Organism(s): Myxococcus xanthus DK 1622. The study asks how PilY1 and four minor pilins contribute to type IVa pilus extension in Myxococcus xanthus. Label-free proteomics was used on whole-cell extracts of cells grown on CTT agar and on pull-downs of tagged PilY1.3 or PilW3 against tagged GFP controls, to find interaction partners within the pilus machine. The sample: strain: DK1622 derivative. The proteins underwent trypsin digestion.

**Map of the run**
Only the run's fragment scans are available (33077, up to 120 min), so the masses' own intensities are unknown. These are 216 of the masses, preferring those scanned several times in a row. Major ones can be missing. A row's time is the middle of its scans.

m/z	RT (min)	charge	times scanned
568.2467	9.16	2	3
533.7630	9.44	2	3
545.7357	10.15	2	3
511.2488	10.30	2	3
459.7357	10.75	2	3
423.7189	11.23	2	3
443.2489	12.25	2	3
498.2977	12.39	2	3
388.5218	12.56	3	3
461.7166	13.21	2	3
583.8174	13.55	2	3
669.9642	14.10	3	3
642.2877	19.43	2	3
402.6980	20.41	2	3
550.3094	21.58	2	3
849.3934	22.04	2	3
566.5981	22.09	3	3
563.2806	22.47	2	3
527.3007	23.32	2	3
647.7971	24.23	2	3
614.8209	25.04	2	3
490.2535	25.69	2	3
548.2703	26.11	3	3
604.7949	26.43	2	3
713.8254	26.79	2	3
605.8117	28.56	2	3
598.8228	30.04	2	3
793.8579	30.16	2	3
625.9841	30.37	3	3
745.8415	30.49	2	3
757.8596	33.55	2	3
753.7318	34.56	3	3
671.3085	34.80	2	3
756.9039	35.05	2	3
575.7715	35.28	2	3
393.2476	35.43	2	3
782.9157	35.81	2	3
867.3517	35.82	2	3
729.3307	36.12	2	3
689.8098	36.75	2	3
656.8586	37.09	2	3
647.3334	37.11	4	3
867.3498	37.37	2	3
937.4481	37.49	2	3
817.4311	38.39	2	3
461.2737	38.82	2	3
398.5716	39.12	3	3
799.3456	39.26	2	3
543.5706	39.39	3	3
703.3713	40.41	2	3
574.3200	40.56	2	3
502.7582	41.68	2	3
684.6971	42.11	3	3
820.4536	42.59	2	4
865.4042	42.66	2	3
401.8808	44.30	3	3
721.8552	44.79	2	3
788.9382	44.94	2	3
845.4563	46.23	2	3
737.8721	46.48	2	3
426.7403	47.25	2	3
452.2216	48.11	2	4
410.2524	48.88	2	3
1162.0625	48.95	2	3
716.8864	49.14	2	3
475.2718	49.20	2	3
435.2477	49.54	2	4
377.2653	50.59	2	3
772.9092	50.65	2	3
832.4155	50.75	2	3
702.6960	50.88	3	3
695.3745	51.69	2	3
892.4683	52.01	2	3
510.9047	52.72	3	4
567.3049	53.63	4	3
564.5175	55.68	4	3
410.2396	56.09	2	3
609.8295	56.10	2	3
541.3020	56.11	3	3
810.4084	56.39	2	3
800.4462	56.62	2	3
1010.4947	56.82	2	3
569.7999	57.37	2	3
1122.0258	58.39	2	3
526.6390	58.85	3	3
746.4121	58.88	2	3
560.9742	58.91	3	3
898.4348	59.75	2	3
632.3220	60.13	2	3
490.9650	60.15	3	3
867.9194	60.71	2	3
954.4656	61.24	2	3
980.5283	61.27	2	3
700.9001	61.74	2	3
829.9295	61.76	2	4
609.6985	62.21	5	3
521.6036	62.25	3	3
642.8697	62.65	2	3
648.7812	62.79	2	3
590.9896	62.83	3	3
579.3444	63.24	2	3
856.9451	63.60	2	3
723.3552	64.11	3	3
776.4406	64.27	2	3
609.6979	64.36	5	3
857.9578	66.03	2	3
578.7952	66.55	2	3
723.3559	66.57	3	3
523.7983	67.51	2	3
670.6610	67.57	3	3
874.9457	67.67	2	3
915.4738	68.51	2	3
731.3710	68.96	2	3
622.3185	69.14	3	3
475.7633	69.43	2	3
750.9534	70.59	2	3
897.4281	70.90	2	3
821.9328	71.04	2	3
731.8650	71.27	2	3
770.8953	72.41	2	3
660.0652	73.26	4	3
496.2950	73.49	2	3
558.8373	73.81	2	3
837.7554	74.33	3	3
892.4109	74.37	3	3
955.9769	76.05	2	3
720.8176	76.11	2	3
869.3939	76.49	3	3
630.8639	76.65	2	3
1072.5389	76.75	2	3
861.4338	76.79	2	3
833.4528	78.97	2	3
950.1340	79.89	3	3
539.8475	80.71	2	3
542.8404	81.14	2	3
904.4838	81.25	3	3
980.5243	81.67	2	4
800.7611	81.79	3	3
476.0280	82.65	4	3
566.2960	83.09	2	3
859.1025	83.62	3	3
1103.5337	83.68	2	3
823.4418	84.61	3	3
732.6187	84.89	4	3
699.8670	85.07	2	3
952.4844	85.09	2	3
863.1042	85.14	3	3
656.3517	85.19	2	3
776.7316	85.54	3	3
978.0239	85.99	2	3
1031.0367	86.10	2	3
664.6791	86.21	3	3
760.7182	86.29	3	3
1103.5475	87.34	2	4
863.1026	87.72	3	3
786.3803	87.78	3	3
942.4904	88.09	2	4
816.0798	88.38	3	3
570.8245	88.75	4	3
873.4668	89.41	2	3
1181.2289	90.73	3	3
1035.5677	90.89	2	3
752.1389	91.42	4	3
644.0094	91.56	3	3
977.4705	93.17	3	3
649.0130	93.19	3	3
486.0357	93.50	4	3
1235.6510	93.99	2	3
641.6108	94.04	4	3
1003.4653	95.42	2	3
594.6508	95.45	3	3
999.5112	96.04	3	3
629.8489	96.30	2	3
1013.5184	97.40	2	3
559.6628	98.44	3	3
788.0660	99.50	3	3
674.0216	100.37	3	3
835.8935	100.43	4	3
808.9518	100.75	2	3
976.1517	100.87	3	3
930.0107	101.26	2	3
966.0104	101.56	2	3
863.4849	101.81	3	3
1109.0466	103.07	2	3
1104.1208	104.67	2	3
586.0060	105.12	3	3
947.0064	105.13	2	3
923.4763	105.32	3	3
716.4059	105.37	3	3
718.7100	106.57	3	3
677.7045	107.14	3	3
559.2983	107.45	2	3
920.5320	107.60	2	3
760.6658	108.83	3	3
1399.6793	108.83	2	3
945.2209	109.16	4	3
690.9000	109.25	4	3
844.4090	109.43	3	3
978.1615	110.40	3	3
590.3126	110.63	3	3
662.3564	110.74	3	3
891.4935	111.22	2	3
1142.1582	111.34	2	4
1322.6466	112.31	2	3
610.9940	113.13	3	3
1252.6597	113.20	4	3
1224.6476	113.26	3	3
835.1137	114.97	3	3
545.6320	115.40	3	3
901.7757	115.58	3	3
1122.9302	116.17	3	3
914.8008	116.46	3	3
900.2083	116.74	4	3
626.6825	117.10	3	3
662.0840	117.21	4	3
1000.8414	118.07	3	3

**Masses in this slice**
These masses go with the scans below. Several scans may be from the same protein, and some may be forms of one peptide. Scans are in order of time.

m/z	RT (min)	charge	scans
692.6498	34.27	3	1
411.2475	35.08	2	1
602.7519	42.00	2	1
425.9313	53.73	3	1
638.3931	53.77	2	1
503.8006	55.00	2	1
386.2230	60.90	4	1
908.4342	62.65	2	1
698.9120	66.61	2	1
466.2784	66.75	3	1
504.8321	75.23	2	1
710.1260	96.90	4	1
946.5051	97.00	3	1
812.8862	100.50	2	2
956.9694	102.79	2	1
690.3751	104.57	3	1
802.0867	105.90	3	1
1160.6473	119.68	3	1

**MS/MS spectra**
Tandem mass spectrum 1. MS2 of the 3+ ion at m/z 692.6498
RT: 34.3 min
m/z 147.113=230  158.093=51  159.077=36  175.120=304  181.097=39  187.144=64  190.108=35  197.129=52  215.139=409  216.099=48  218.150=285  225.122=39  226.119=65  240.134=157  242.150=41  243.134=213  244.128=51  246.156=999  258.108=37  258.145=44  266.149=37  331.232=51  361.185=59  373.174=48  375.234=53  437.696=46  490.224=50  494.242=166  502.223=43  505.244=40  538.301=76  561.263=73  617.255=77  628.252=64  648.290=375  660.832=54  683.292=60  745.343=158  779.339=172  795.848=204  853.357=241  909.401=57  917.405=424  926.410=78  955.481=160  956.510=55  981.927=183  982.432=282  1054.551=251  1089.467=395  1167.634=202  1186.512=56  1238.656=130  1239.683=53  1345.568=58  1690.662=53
Fragment matches:
mz,ion
175.120,y1
246.156,y2
361.185,y3
181.097,y3^2
490.224,y4
561.263,y5
648.290,y6
779.339,y7
926.410,y8
1089.467,y9
795.848,y13^2
853.357,y14^2
917.405,y15^2
981.927,y16^2
243.134,b2
494.242,b8^2
158.093,y1-NH3
225.122,b2-H2O
215.139,a2
159.077,SA internal
240.134,EK-H2O internal
244.128,KD internal
258.145,EK internal
373.174,EKD internal
502.223,DTER internal
982.432,y16^2 13C
Candidates:
#1 IEKDTERDYFMSAEDAR (99%)
From: ATP-dependent Clp protease proteolytic subunit 2 (clpP2, O30612)

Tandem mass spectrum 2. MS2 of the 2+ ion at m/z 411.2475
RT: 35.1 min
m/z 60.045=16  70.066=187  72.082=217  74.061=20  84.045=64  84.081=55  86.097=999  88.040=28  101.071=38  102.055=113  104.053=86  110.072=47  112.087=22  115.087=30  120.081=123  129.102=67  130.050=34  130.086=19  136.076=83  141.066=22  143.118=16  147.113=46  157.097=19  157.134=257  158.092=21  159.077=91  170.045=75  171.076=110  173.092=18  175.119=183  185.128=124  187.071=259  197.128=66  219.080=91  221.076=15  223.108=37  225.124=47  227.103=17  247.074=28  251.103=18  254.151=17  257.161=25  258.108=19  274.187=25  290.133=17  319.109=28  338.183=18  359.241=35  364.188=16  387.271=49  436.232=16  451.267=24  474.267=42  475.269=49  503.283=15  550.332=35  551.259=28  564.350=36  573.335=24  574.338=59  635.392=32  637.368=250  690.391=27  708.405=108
Fragment matches:
mz,ion
175.119,y1
274.187,y2
387.271,y3
550.332,y4
637.368,y5
708.405,y6
185.128,b2
158.092,y1-NH3
257.161,y2-NH3
690.391,y6-H2O
254.151,b3-H2O
157.134,a2
141.066,AS-H2O internal
159.077,AS internal
223.108,SY-CO internal
251.103,SY internal
364.188,SYL internal
60.045,immonium S
72.082,immonium V
86.097,immonium L/I
112.087,immonium R-NH3
136.076,immonium Y
Candidates:
#1 LASYLVR (99%)
From: DUF262 domain-containing protein (MXAN_0599, Q1DEQ6)
Likely co-fragmented peptide: DAALLYR (2+), giving b2 187.071, b3 258.108, y2 338.183, y3 451.267, y4 564.350, y5 635.392

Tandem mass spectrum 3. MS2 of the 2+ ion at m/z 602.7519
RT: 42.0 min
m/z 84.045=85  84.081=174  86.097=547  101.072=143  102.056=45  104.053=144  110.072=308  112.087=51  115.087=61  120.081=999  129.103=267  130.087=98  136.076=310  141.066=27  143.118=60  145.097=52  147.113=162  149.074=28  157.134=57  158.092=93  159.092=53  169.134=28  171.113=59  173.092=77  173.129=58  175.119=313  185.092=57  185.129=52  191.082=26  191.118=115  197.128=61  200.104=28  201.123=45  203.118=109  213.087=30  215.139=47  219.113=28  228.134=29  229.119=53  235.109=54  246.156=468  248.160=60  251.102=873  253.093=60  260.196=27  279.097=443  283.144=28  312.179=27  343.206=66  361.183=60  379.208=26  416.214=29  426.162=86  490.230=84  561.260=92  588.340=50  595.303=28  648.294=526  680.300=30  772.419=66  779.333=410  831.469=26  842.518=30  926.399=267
Relative to scan 1, this peptide measures about 871.44 Da lighter. Recurring here: that scan's y1, y2, y3, y4, y5, y6, y7 and y8.
Fragment matches:
mz,ion
175.119,y1
246.156,y2
361.183,y3
490.230,y4
561.260,y5
648.294,y6
779.333,y7
926.399,y8
279.097,b2
426.162,b3
158.092,y1-NH3
251.102,a2
84.045,immonium E-H2O
102.056,immonium E
104.053,immonium M
112.087,immonium R-NH3
120.081,immonium F
136.076,immonium Y
Candidates:
#1 DYFMSAEDAR (99%)
From: ATP-dependent Clp protease proteolytic subunit 2 (clpP2, O30612)

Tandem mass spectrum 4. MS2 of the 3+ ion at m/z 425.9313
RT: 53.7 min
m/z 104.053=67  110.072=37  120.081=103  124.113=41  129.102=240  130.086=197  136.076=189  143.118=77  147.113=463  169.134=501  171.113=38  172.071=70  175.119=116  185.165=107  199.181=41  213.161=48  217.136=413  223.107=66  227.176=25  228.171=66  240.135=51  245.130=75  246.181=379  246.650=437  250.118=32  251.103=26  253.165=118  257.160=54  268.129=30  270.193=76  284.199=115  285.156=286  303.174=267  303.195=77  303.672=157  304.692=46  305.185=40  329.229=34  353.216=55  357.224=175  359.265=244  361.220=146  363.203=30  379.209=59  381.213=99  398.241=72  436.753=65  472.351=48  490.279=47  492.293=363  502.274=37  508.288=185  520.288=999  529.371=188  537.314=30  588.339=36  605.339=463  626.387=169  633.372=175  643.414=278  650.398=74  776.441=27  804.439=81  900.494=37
Fragment matches:
mz,ion
147.113,y1
246.181,y2
359.265,y3
472.351,y4
529.371,y5
643.414,y6
270.193,b2
357.224,b3
520.288,b4
633.372,b5
804.439,b7
129.102,y1-H2O
130.086,y1-NH3
228.171,y2-H2O
626.387,y6-NH3
253.165,b2-NH3
502.274,b4-H2O
900.494,b8-NH3
329.229,a3
492.293,a4
776.441,a7
143.118,GL-CO internal
171.113,GL internal
172.071,NG internal
185.165,IV-CO internal
199.181,LI-CO internal
213.161,IV internal
223.107,SY-CO internal
227.176,LI internal
251.103,SY internal
284.199,GLI internal
285.156,ING internal
398.241,INGL internal
136.076,immonium Y
Candidates:
#1 LRSYINGLIVK (99%)
From: ATP-dependent Clp protease proteolytic subunit 2 (clpP2, O30612)

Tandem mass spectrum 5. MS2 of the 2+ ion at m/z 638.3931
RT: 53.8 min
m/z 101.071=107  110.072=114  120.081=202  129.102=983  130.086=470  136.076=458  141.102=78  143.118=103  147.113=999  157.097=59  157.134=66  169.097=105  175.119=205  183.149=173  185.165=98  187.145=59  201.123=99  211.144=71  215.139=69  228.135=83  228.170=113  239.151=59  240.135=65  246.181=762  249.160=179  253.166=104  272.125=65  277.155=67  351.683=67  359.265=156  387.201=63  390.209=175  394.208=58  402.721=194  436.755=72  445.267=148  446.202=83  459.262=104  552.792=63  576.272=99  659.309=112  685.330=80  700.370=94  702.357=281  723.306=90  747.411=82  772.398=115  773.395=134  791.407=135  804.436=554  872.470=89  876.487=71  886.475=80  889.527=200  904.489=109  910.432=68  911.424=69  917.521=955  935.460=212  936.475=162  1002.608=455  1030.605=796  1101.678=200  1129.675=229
The same neutral mass as scan 4, in a different charge state and at about the same time. Recurring here: scan 4's b7, y1, y2 and y3.
Fragment matches:
mz,ion
147.113,y1
246.181,y2
359.265,y3
747.411,b6
804.436,b7
402.721,b7^2
917.521,b8
459.262,b8^2
1030.605,b9
1129.675,b10
129.102,y1-H2O
130.086,y1-NH3
228.170,y2-H2O
253.166,b2-NH3
394.208,b7-NH3^2
889.527,a8
1002.608,a9
1101.678,a10
228.135,IN internal
249.160,YI-CO internal
277.155,YI internal
136.076,immonium Y
Candidates:
#1 LRSYINGLIVK (99%)
From: ATP-dependent Clp protease proteolytic subunit 2 (clpP2, O30612)

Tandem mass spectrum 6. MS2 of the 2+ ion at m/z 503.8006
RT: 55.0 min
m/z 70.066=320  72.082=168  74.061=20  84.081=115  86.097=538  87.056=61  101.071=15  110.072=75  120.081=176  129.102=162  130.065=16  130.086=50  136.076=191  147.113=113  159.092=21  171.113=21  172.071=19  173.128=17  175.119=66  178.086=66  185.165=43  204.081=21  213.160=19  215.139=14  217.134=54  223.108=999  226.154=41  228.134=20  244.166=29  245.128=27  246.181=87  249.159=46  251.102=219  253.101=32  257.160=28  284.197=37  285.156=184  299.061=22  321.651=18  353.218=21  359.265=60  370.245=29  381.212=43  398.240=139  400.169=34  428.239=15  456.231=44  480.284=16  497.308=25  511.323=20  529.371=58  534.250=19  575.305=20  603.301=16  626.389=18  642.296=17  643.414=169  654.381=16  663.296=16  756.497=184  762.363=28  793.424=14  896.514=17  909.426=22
Compared with scan 5, this peptide measures about 269.19 Da lighter. Recurring here: scan 5's y1, y2 and y3.
Fragment matches:
mz,ion
147.113,y1
246.181,y2
359.265,y3
529.371,y5
643.414,y6
756.497,y7
251.102,b2
129.102,y1-H2O
130.086,y1-NH3
626.389,y6-NH3
223.108,a2
171.113,GL internal
172.071,NG internal
185.165,IV-CO internal
213.160,IV internal
228.134,IN internal
284.197,GLI internal
285.156,ING internal
398.240,INGL internal
72.082,immonium V
84.081,immonium K-NH3
86.097,immonium L/I
87.056,immonium N
136.076,immonium Y
Candidates:
#1 SYINGLIVK (99%)
From: ATP-dependent Clp protease proteolytic subunit 2 (clpP2, O30612)

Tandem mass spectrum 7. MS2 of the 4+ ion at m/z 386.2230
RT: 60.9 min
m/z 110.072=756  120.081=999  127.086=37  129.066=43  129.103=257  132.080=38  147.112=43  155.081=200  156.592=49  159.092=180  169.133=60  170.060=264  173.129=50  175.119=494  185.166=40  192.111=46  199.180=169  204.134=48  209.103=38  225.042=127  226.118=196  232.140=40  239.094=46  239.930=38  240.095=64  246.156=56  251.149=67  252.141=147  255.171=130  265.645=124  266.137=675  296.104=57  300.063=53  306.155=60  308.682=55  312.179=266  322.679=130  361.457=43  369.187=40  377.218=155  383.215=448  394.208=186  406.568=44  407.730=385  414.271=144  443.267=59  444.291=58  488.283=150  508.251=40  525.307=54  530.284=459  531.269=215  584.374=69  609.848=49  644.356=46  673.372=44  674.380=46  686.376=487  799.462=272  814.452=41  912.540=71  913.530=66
Fragment matches:
mz,ion
175.119,y1
312.179,y2
156.592,y2^2
383.215,y3
192.111,y3^2
530.284,y4
265.645,y4^2
686.376,y6
799.462,y7
912.540,y8
525.307,y9^2
406.568,y11^3
673.372,y13^2
361.457,y14^4
913.530,b10
169.133,a2
127.086,PG-CO internal
129.066,GA internal
155.081,PG internal
209.103,AH internal
226.118,PGA internal
251.149,HL internal
306.155,PAH internal
394.208,PGAPA internal
531.269,PGAPAH internal
110.072,immonium H
120.081,immonium F
Candidates:
#1 VPGAPAHLLGVFAHR (99%)
From: Chemotaxis coupling protein CheW (MXAN_5151, Q1D219)

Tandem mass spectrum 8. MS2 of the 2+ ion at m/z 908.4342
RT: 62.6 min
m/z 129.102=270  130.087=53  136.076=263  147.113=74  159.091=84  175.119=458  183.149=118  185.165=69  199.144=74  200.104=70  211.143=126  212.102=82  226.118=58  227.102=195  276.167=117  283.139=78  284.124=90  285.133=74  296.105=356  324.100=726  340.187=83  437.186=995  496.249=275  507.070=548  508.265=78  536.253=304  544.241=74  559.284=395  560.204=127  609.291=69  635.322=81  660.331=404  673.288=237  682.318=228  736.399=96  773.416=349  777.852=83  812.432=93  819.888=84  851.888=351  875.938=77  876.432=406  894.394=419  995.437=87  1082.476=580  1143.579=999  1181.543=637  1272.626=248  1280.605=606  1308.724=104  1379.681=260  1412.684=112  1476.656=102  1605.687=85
Fragment matches:
mz,ion
175.119,y1
496.249,y4
682.318,y6
894.394,y8
995.437,y9
1082.476,y10
1181.543,y11
1280.605,y12
1379.681,y13
324.100,b2
437.186,b3
536.253,b4
635.322,b5
296.105,a2
199.144,VV internal
284.124,PDA internal
136.076,immonium Y
Candidates:
#1 C[Carbamidomethyl]YLVVVSTPDADSAYR (99%)
From: DUF262 domain-containing protein (MXAN_0599, Q1DEQ6)

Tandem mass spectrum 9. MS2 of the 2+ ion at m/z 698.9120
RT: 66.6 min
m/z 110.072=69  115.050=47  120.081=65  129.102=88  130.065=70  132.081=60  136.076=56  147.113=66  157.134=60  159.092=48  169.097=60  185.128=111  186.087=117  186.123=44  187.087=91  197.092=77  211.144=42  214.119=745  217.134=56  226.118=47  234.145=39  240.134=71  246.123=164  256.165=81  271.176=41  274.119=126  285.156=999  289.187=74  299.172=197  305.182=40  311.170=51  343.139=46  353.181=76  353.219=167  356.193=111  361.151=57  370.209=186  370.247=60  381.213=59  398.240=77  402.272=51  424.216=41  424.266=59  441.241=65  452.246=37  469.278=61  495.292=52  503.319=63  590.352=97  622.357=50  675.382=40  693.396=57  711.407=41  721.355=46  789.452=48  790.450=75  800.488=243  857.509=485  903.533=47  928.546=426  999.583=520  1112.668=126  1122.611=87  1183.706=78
Fragment matches:
mz,ion
147.113,y1
289.187,y3
402.272,y4
503.319,y5
590.352,y6
800.488,y8
857.509,y9
928.546,y10
999.583,y11
1112.668,y12
1183.706,y13
214.119,b2
285.156,b3
398.240,b4
469.278,b5
129.102,y1-H2O
271.176,y3-H2O
197.092,b2-NH3
381.213,b4-NH3
452.246,b5-NH3
790.450,b9-NH3
186.123,a2
370.247,a4
157.134,AL-CO internal
185.128,AL internal
186.087,NA internal
211.144,PL internal
226.118,AGP internal
256.165,ALA internal
299.172,NAL internal
370.209,NALA internal
Candidates:
#1 VNALAAGPLSTIAAK (99%)
From: Enoyl-[acyl-carrier-protein] reductase [NADH] (MXAN_6034, Q1CZK4)

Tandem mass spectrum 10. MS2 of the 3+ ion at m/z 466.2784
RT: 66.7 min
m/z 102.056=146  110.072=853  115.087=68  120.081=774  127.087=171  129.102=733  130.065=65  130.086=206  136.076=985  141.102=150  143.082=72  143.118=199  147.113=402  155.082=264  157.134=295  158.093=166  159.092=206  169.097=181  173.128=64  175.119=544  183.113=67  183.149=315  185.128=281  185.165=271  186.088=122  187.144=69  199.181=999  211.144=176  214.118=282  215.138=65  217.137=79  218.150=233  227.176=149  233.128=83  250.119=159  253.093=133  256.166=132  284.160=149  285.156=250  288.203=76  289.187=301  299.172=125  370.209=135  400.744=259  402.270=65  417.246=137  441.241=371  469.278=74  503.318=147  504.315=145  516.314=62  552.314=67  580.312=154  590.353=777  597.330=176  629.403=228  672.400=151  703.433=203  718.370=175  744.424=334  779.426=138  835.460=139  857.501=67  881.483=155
The same neutral mass as scan 9, in a different charge state and at about the same time. The peaks in common include that scan's b3, b5, y1, y3, y4, y5, y6 and y9.
Fragment matches:
mz,ion
147.113,y1
218.150,y2
289.187,y3
402.270,y4
503.318,y5
590.353,y6
703.433,y7
400.744,y8^2
857.501,y9
214.118,b2
285.156,b3
469.278,b5
597.330,b7
129.102,y1-H2O
130.086,y1-NH3
580.312,b7-NH3
256.166,ALA internal
299.172,NAL internal
370.209,NALA internal
Candidates:
#1 VNALAAGPLSTIAAK (99%)
From: Enoyl-[acyl-carrier-protein] reductase [NADH] (MXAN_6034, Q1CZK4)
Likely co-fragmented peptide: LIWTHDLVLER (3+), giving y1 175.119, b2 227.176, y3 417.246, y4 516.314, y6 744.424, y7 881.483

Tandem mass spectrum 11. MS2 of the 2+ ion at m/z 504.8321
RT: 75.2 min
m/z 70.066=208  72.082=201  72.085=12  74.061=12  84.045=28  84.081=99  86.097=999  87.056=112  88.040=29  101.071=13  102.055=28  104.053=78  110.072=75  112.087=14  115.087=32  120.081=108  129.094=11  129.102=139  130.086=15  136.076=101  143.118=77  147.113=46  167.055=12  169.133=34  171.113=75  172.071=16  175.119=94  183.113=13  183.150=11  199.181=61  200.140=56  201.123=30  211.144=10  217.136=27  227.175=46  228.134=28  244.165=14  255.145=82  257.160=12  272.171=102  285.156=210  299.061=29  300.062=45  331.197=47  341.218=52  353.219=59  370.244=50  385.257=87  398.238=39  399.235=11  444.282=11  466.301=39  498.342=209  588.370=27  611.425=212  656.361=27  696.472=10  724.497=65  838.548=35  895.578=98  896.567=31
Fragment matches:
mz,ion
175.119,y1
272.171,y2
385.257,y3
498.342,y4
611.425,y5
724.497,y6
838.548,y7
895.578,y8
171.113,b2
285.156,b3
398.238,b4
255.145,y2-NH3
143.118,a2
257.160,a3
370.244,a4
172.071,GN internal
183.150,LP-CO internal
199.181,LL-CO internal
200.140,NL-CO internal
211.144,LP internal
227.175,LL internal
228.134,NL internal
341.218,NLL internal
70.066,immonium P
86.097,immonium L/I
87.056,immonium N
112.087,immonium R-NH3
Candidates:
#1 IGNLLLLPR (99%)
From: DUF262 domain-containing protein (MXAN_0599, Q1DEQ6)
Likely co-fragmented peptide: RIEVLLMPDLPSK (3+), giving y1 147.113, y3 331.197, b3 399.235, y4 444.282, y6 656.361

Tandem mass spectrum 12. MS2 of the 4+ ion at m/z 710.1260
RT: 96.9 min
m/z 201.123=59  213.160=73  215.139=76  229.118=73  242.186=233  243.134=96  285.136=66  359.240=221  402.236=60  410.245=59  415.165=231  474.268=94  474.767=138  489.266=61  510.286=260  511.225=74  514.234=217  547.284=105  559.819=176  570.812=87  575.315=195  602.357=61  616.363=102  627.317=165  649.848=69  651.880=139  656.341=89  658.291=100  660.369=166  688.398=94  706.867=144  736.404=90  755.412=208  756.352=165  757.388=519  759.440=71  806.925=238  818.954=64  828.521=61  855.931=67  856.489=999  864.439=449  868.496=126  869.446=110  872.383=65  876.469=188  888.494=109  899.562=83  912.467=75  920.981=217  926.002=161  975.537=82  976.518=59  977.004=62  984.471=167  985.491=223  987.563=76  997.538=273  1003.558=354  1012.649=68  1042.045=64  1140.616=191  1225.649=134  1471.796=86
Fragment matches:
mz,ion
359.240,y3
474.268,y4
575.315,y5
688.398,y6
759.440,y7
856.489,y8
1003.558,y9
1140.616,y10
570.812,y10^2
649.848,y12^2
706.867,y13^2
757.388,y14^2
806.925,y15^2
864.439,y16^2
920.981,y17^2
1042.045,y19^2
242.186,b2
656.341,b6
755.412,b7
868.496,b8
997.538,b9
1225.649,b11
855.931,y16-NH3^2
912.467,y17-NH3^2
201.123,VT internal
213.160,VL internal
215.139,LT internal
229.118,EV internal
243.134,LE internal
285.136,HF internal
415.165,PGME internal
514.234,PGMEV internal
627.317,PGMEVL internal
Candidates:
#1 LKPGMEVLELDVTNSAHFPALTDALR (99%)
From: Enoyl-[acyl-carrier-protein] reductase [NADH] (MXAN_6034, Q1CZK4)
Likely co-fragmented peptide: IKYVQNAAVVDYVRGISTSILNQASK (4+), giving y5 547.284, y6 660.369, b8 888.494, b9 987.563

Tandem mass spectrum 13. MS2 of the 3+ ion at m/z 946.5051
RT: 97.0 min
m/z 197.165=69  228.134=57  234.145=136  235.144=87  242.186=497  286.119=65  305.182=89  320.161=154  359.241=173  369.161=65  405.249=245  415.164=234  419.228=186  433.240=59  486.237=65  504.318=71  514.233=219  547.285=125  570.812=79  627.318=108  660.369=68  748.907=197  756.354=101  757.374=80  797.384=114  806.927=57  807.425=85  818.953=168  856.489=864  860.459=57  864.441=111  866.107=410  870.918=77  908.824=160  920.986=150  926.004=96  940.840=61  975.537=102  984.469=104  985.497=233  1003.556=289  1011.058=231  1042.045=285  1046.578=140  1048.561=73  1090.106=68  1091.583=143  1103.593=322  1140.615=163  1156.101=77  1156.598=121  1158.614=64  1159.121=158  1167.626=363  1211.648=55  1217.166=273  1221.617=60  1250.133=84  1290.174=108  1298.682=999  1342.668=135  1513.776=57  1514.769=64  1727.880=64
The same neutral mass as scan 12, in a different charge state and at about the same time. Shared peaks include that scan's y8, y9, y10, y10^2, y15^2, y16^2, y17^2 and y19^2.
Fragment matches:
mz,ion
359.241,y3
856.489,y8
1003.556,y9
1140.615,y10
570.812,y10^2
1211.648,y11
1298.682,y12
1513.776,y14
806.927,y15^2
1727.880,y16
864.441,y16^2
920.986,y17^2
985.497,y18^2
1042.045,y19^2
1091.583,y20^2
1156.101,y21^2
1221.617,y22^2
1250.133,y23^2
866.107,y24^3
242.186,b2
320.161,b6-NH3^2
415.164,PGME internal
514.233,PGMEV internal
627.318,PGMEVL internal
807.425,y15^2 13C
1156.598,y21^2 13C
1514.769,y14 13C
Candidates:
#1 LKPGMEVLELDVTNSAHFPALTDALR (99%)
From: Enoyl-[acyl-carrier-protein] reductase [NADH] (MXAN_6034, Q1CZK4)

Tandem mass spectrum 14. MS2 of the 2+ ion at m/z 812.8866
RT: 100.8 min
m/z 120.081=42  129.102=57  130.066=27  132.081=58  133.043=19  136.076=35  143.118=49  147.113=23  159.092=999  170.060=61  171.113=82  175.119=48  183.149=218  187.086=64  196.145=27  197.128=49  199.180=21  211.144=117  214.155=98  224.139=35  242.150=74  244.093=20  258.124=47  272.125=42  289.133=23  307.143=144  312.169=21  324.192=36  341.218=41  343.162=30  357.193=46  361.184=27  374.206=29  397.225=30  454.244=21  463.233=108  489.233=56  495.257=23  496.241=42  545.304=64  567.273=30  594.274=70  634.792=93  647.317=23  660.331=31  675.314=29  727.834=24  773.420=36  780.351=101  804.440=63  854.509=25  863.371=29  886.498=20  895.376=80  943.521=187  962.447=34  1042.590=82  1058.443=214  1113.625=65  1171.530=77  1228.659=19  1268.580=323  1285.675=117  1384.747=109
Fragment matches:
mz,ion
147.113,y1
307.143,y2
463.233,y4
594.274,y5
780.351,y6
895.376,y7
1058.443,y8
1171.530,y9
1268.580,y10
634.792,y10^2
727.834,y11^2
171.113,b2
357.193,b3
454.244,b4
129.102,y1-H2O
289.133,y2-H2O
143.118,a2
183.149,PI-CO internal
211.144,PI internal
258.124,AW internal
374.206,PIY internal
397.225,WPI internal
489.233,PIYD internal
675.314,PIYDW internal
133.043,immonium C(cam)
136.076,immonium Y
159.092,immonium W
Candidates:
#1 VAWPIYDWMGVC[Carbamidomethyl]K (99%)
From: Enoyl-[acyl-carrier-protein] reductase [NADH] (MXAN_6034, Q1CZK4)
Likely co-fragmented peptide: QLVGDAVGLLDALGER (2+), giving y1 175.119, b2 242.150, b3 341.218, y3 361.184, y5 545.304, y6 660.331, y8 886.498, y9 943.521, y10 1042.590, y11 1113.625, y12 1228.659, y13 1285.675, y14 1384.747

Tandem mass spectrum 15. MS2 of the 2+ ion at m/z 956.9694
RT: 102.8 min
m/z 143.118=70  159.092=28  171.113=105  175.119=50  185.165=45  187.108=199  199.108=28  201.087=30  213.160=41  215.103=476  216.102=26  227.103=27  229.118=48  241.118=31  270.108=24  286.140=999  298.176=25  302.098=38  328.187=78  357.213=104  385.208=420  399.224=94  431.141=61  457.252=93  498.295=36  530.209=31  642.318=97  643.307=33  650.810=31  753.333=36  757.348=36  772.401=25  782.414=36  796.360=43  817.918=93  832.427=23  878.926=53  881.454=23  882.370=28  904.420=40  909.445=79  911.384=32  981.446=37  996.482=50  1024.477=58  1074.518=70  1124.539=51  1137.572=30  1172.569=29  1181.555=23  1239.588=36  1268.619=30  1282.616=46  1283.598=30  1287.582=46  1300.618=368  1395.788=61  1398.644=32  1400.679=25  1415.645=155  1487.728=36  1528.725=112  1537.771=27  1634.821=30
Fragment matches:
mz,ion
642.318,y6
757.348,y7
904.420,y8
1074.518,y10
1300.618,y12
650.810,y12^2
1415.645,y13
1528.725,y14
215.103,b2
286.140,b3
385.208,b4
498.295,b5
1282.616,y12-H2O
1283.598,y12-NH3
187.108,a2
357.213,a4
143.118,VA-CO internal
171.113,VA internal
185.165,VI-CO internal
199.108,PE-CO internal
213.160,VI internal
227.103,PE internal
229.118,ID internal
328.187,VID internal
399.224,AVID internal
Candidates:
#1 DVAVIDPEGLFDHLSQGT (99%)
From: Chemotaxis coupling protein CheW (MXAN_5151, Q1D219)

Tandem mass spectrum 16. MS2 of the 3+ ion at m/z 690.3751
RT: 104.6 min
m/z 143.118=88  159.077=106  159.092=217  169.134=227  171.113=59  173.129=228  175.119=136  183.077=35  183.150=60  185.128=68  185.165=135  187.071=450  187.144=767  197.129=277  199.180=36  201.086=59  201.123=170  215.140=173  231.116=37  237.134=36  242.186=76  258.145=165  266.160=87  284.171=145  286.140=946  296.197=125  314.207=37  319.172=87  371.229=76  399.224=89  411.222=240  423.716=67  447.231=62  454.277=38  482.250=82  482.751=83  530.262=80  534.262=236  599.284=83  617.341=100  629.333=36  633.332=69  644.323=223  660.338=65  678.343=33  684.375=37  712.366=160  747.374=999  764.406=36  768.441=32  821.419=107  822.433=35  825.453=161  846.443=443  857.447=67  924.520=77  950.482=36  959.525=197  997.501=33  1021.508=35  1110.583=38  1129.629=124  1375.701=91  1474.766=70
Fragment matches:
mz,ion
175.119,y1
319.172,y3
447.231,y4
534.262,y5
633.332,y6
747.374,y8
846.443,y9
959.525,y10
1129.629,y12
1375.701,y14
1474.766,y15
187.071,b2
286.140,b3
399.224,b4
997.501,b10
1110.583,b11
159.077,a2
258.145,a3
371.229,a4
684.375,precursor-H2O^3
143.118,GL-CO internal
169.134,PV-CO internal
171.113,GL internal
197.129,PV internal
296.197,PVV internal
411.222,PVVD internal
599.284,PVVDMG internal
Candidates:
#1 GEVIPVVDMGLLVGGVSQGSR (99%)
From: Chemotaxis coupling protein CheW (MXAN_5151, Q1D219)

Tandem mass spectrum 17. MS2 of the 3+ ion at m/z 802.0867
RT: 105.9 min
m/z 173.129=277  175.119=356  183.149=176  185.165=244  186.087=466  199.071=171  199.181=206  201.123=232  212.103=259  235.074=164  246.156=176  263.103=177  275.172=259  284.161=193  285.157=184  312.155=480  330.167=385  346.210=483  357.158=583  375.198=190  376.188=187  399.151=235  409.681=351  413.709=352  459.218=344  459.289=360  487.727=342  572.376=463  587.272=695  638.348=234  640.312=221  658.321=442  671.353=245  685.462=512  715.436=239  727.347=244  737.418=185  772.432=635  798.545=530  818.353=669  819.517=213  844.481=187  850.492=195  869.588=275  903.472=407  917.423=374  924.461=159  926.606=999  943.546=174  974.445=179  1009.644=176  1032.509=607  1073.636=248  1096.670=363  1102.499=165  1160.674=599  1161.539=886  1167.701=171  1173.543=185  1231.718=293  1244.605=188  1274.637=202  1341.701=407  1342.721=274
Fragment matches:
mz,ion
275.172,y3
346.210,y4
459.289,y5
572.376,y6
685.462,y7
798.545,y8
869.588,y9
926.606,y10
1073.636,y11
1160.674,y12
1231.718,y13
357.158,b3
658.321,b6
818.353,b7
917.423,b8
974.445,b9
1102.499,b10
1173.543,b11
201.123,y2-NH3
1009.644,y11-CH4SO
1096.670,y12-CH4SO
640.312,b6-H2O
284.161,PVS internal
285.157,VGQ internal
Candidates:
#1 C[Carbamidomethyl]PVSTIC[Carbamidomethyl]VGQAASM[Oxidation]GALLLLAGAK (98%)
From: ATP-dependent Clp protease proteolytic subunit 2 (clpP2, O30612)
Likely co-fragmented peptide: ESLIEEMGQVLEAR (2+), giving y1 175.119, y2 246.156, b3 330.167, y3 375.198, y7 772.432, y8 903.472, y9 1032.509, y11 1274.637

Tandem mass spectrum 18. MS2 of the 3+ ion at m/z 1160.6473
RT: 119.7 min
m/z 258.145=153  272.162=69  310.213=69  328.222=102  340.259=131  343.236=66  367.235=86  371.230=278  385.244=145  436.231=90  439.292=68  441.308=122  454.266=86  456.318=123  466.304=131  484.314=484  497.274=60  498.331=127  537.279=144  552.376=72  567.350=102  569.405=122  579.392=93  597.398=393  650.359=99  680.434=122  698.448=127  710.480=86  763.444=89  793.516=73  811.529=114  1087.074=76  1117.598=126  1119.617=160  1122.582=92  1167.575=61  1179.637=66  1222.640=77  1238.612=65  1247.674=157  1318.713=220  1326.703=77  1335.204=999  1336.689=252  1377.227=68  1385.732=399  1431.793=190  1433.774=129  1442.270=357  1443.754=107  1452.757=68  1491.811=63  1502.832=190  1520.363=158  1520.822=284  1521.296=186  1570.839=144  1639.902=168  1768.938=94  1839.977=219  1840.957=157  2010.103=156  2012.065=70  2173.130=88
Fragment matches:
mz,ion
436.231,y4
537.279,y5
650.359,y6
763.444,y7
1119.617,y11
1247.674,y12
1318.713,y13
1431.793,y14
1502.832,y15
1639.902,y16
1768.938,y17
1839.977,y18
2010.103,y20
2173.130,y21
1087.074,y21^2
1122.582,y22^2
1222.640,y24^2
1335.204,y26^2
1385.732,y27^2
1442.270,y28^2
1491.811,y29^2
1570.839,y31^2
340.259,b3
441.308,b4
498.331,b5
597.398,b6
710.480,b7
811.529,b8
1326.703,y26-NH3^2
1377.227,y27-NH3^2
1433.774,y28-NH3^2
579.392,b6-H2O
793.516,b8-H2O
569.405,a6
258.145,TGV internal
272.162,ITG internal
310.213,LIT-H2O internal
328.222,LIT internal
371.230,ITGV internal
385.244,LITG internal
497.274,PQSLA internal
Candidates:
#1 LLITGVLTPQSLAYGIAEHALAQGAEVLLTGFGR (99%)
From: Enoyl-[acyl-carrier-protein] reductase [NADH] (MXAN_6034, Q1CZK4)

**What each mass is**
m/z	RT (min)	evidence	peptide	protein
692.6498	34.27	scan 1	IEKDTERDYFMSAEDAR	clpP2
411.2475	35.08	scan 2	LASYLVR	DUF262 domain-containing protein (Q1DEQ6)
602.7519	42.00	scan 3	DYFMSAEDAR	clpP2
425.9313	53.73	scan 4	LRSYINGLIVK	clpP2
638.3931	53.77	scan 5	LRSYINGLIVK	clpP2
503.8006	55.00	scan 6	SYINGLIVK	clpP2
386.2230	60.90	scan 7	VPGAPAHLLGVFAHR	Chemotaxis coupling protein CheW (Q1D219)
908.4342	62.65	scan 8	C[Carbamidomethyl]YLVVVSTPDADSAYR	DUF262 domain-containing protein (Q1DEQ6)
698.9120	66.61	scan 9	VNALAAGPLSTIAAK	Enoyl-[acyl-carrier-protein] reductase [NADH] (Q1CZK4)
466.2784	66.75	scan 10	VNALAAGPLSTIAAK	Enoyl-[acyl-carrier-protein] reductase [NADH] (Q1CZK4)
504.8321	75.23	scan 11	IGNLLLLPR	DUF262 domain-containing protein (Q1DEQ6)
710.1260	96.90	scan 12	LKPGMEVLELDVTNSAHFPALTDALR	Enoyl-[acyl-carrier-protein] reductase [NADH] (Q1CZK4)
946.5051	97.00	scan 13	LKPGMEVLELDVTNSAHFPALTDALR	Enoyl-[acyl-carrier-protein] reductase [NADH] (Q1CZK4)
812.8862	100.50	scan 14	VAWPIYDWMGVC[Carbamidomethyl]K	Enoyl-[acyl-carrier-protein] reductase [NADH] (Q1CZK4)
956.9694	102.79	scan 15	DVAVIDPEGLFDHLSQGT	Chemotaxis coupling protein CheW (Q1D219)
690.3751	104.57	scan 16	GEVIPVVDMGLLVGGVSQGSR	Chemotaxis coupling protein CheW (Q1D219)
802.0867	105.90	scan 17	C[Carbamidomethyl]PVSTIC[Carbamidomethyl]VGQAASM[Oxidation]GALLLLAGAK	clpP2
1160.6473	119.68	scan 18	LLITGVLTPQSLAYGIAEHALAQGAEVLLTGFGR	Enoyl-[acyl-carrier-protein] reductase [NADH] (Q1CZK4)

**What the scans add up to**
- Scans 1, 3, 4, 5, 6 and 17: 5 peptides of ATP-dependent Clp protease proteolytic subunit 2 (clpP2, O30612). These scans cover residues 85-108, 145-155 and 164-180 of its 203 residues.
- Scans 2, 8 and 11: 3 peptides of DUF262 domain-containing protein (MXAN_0599, Q1DEQ6). These scans cover residues 186-192, 194-209 and 489-497 of its 560 residues.
- Scans 7, 15 and 16: 3 peptides of Chemotaxis coupling protein CheW (MXAN_5151, Q1D219). These scans cover residues 42-77 and 128-145 of its 145 residues.
- Scans 9, 10, 12, 13, 14 and 18: 4 peptides of Enoyl-[acyl-carrier-protein] reductase [NADH] (MXAN_6034, Q1CZK4). These scans cover residues 8-41, 53-78, 148-160 and 181-195 of its 272 residues.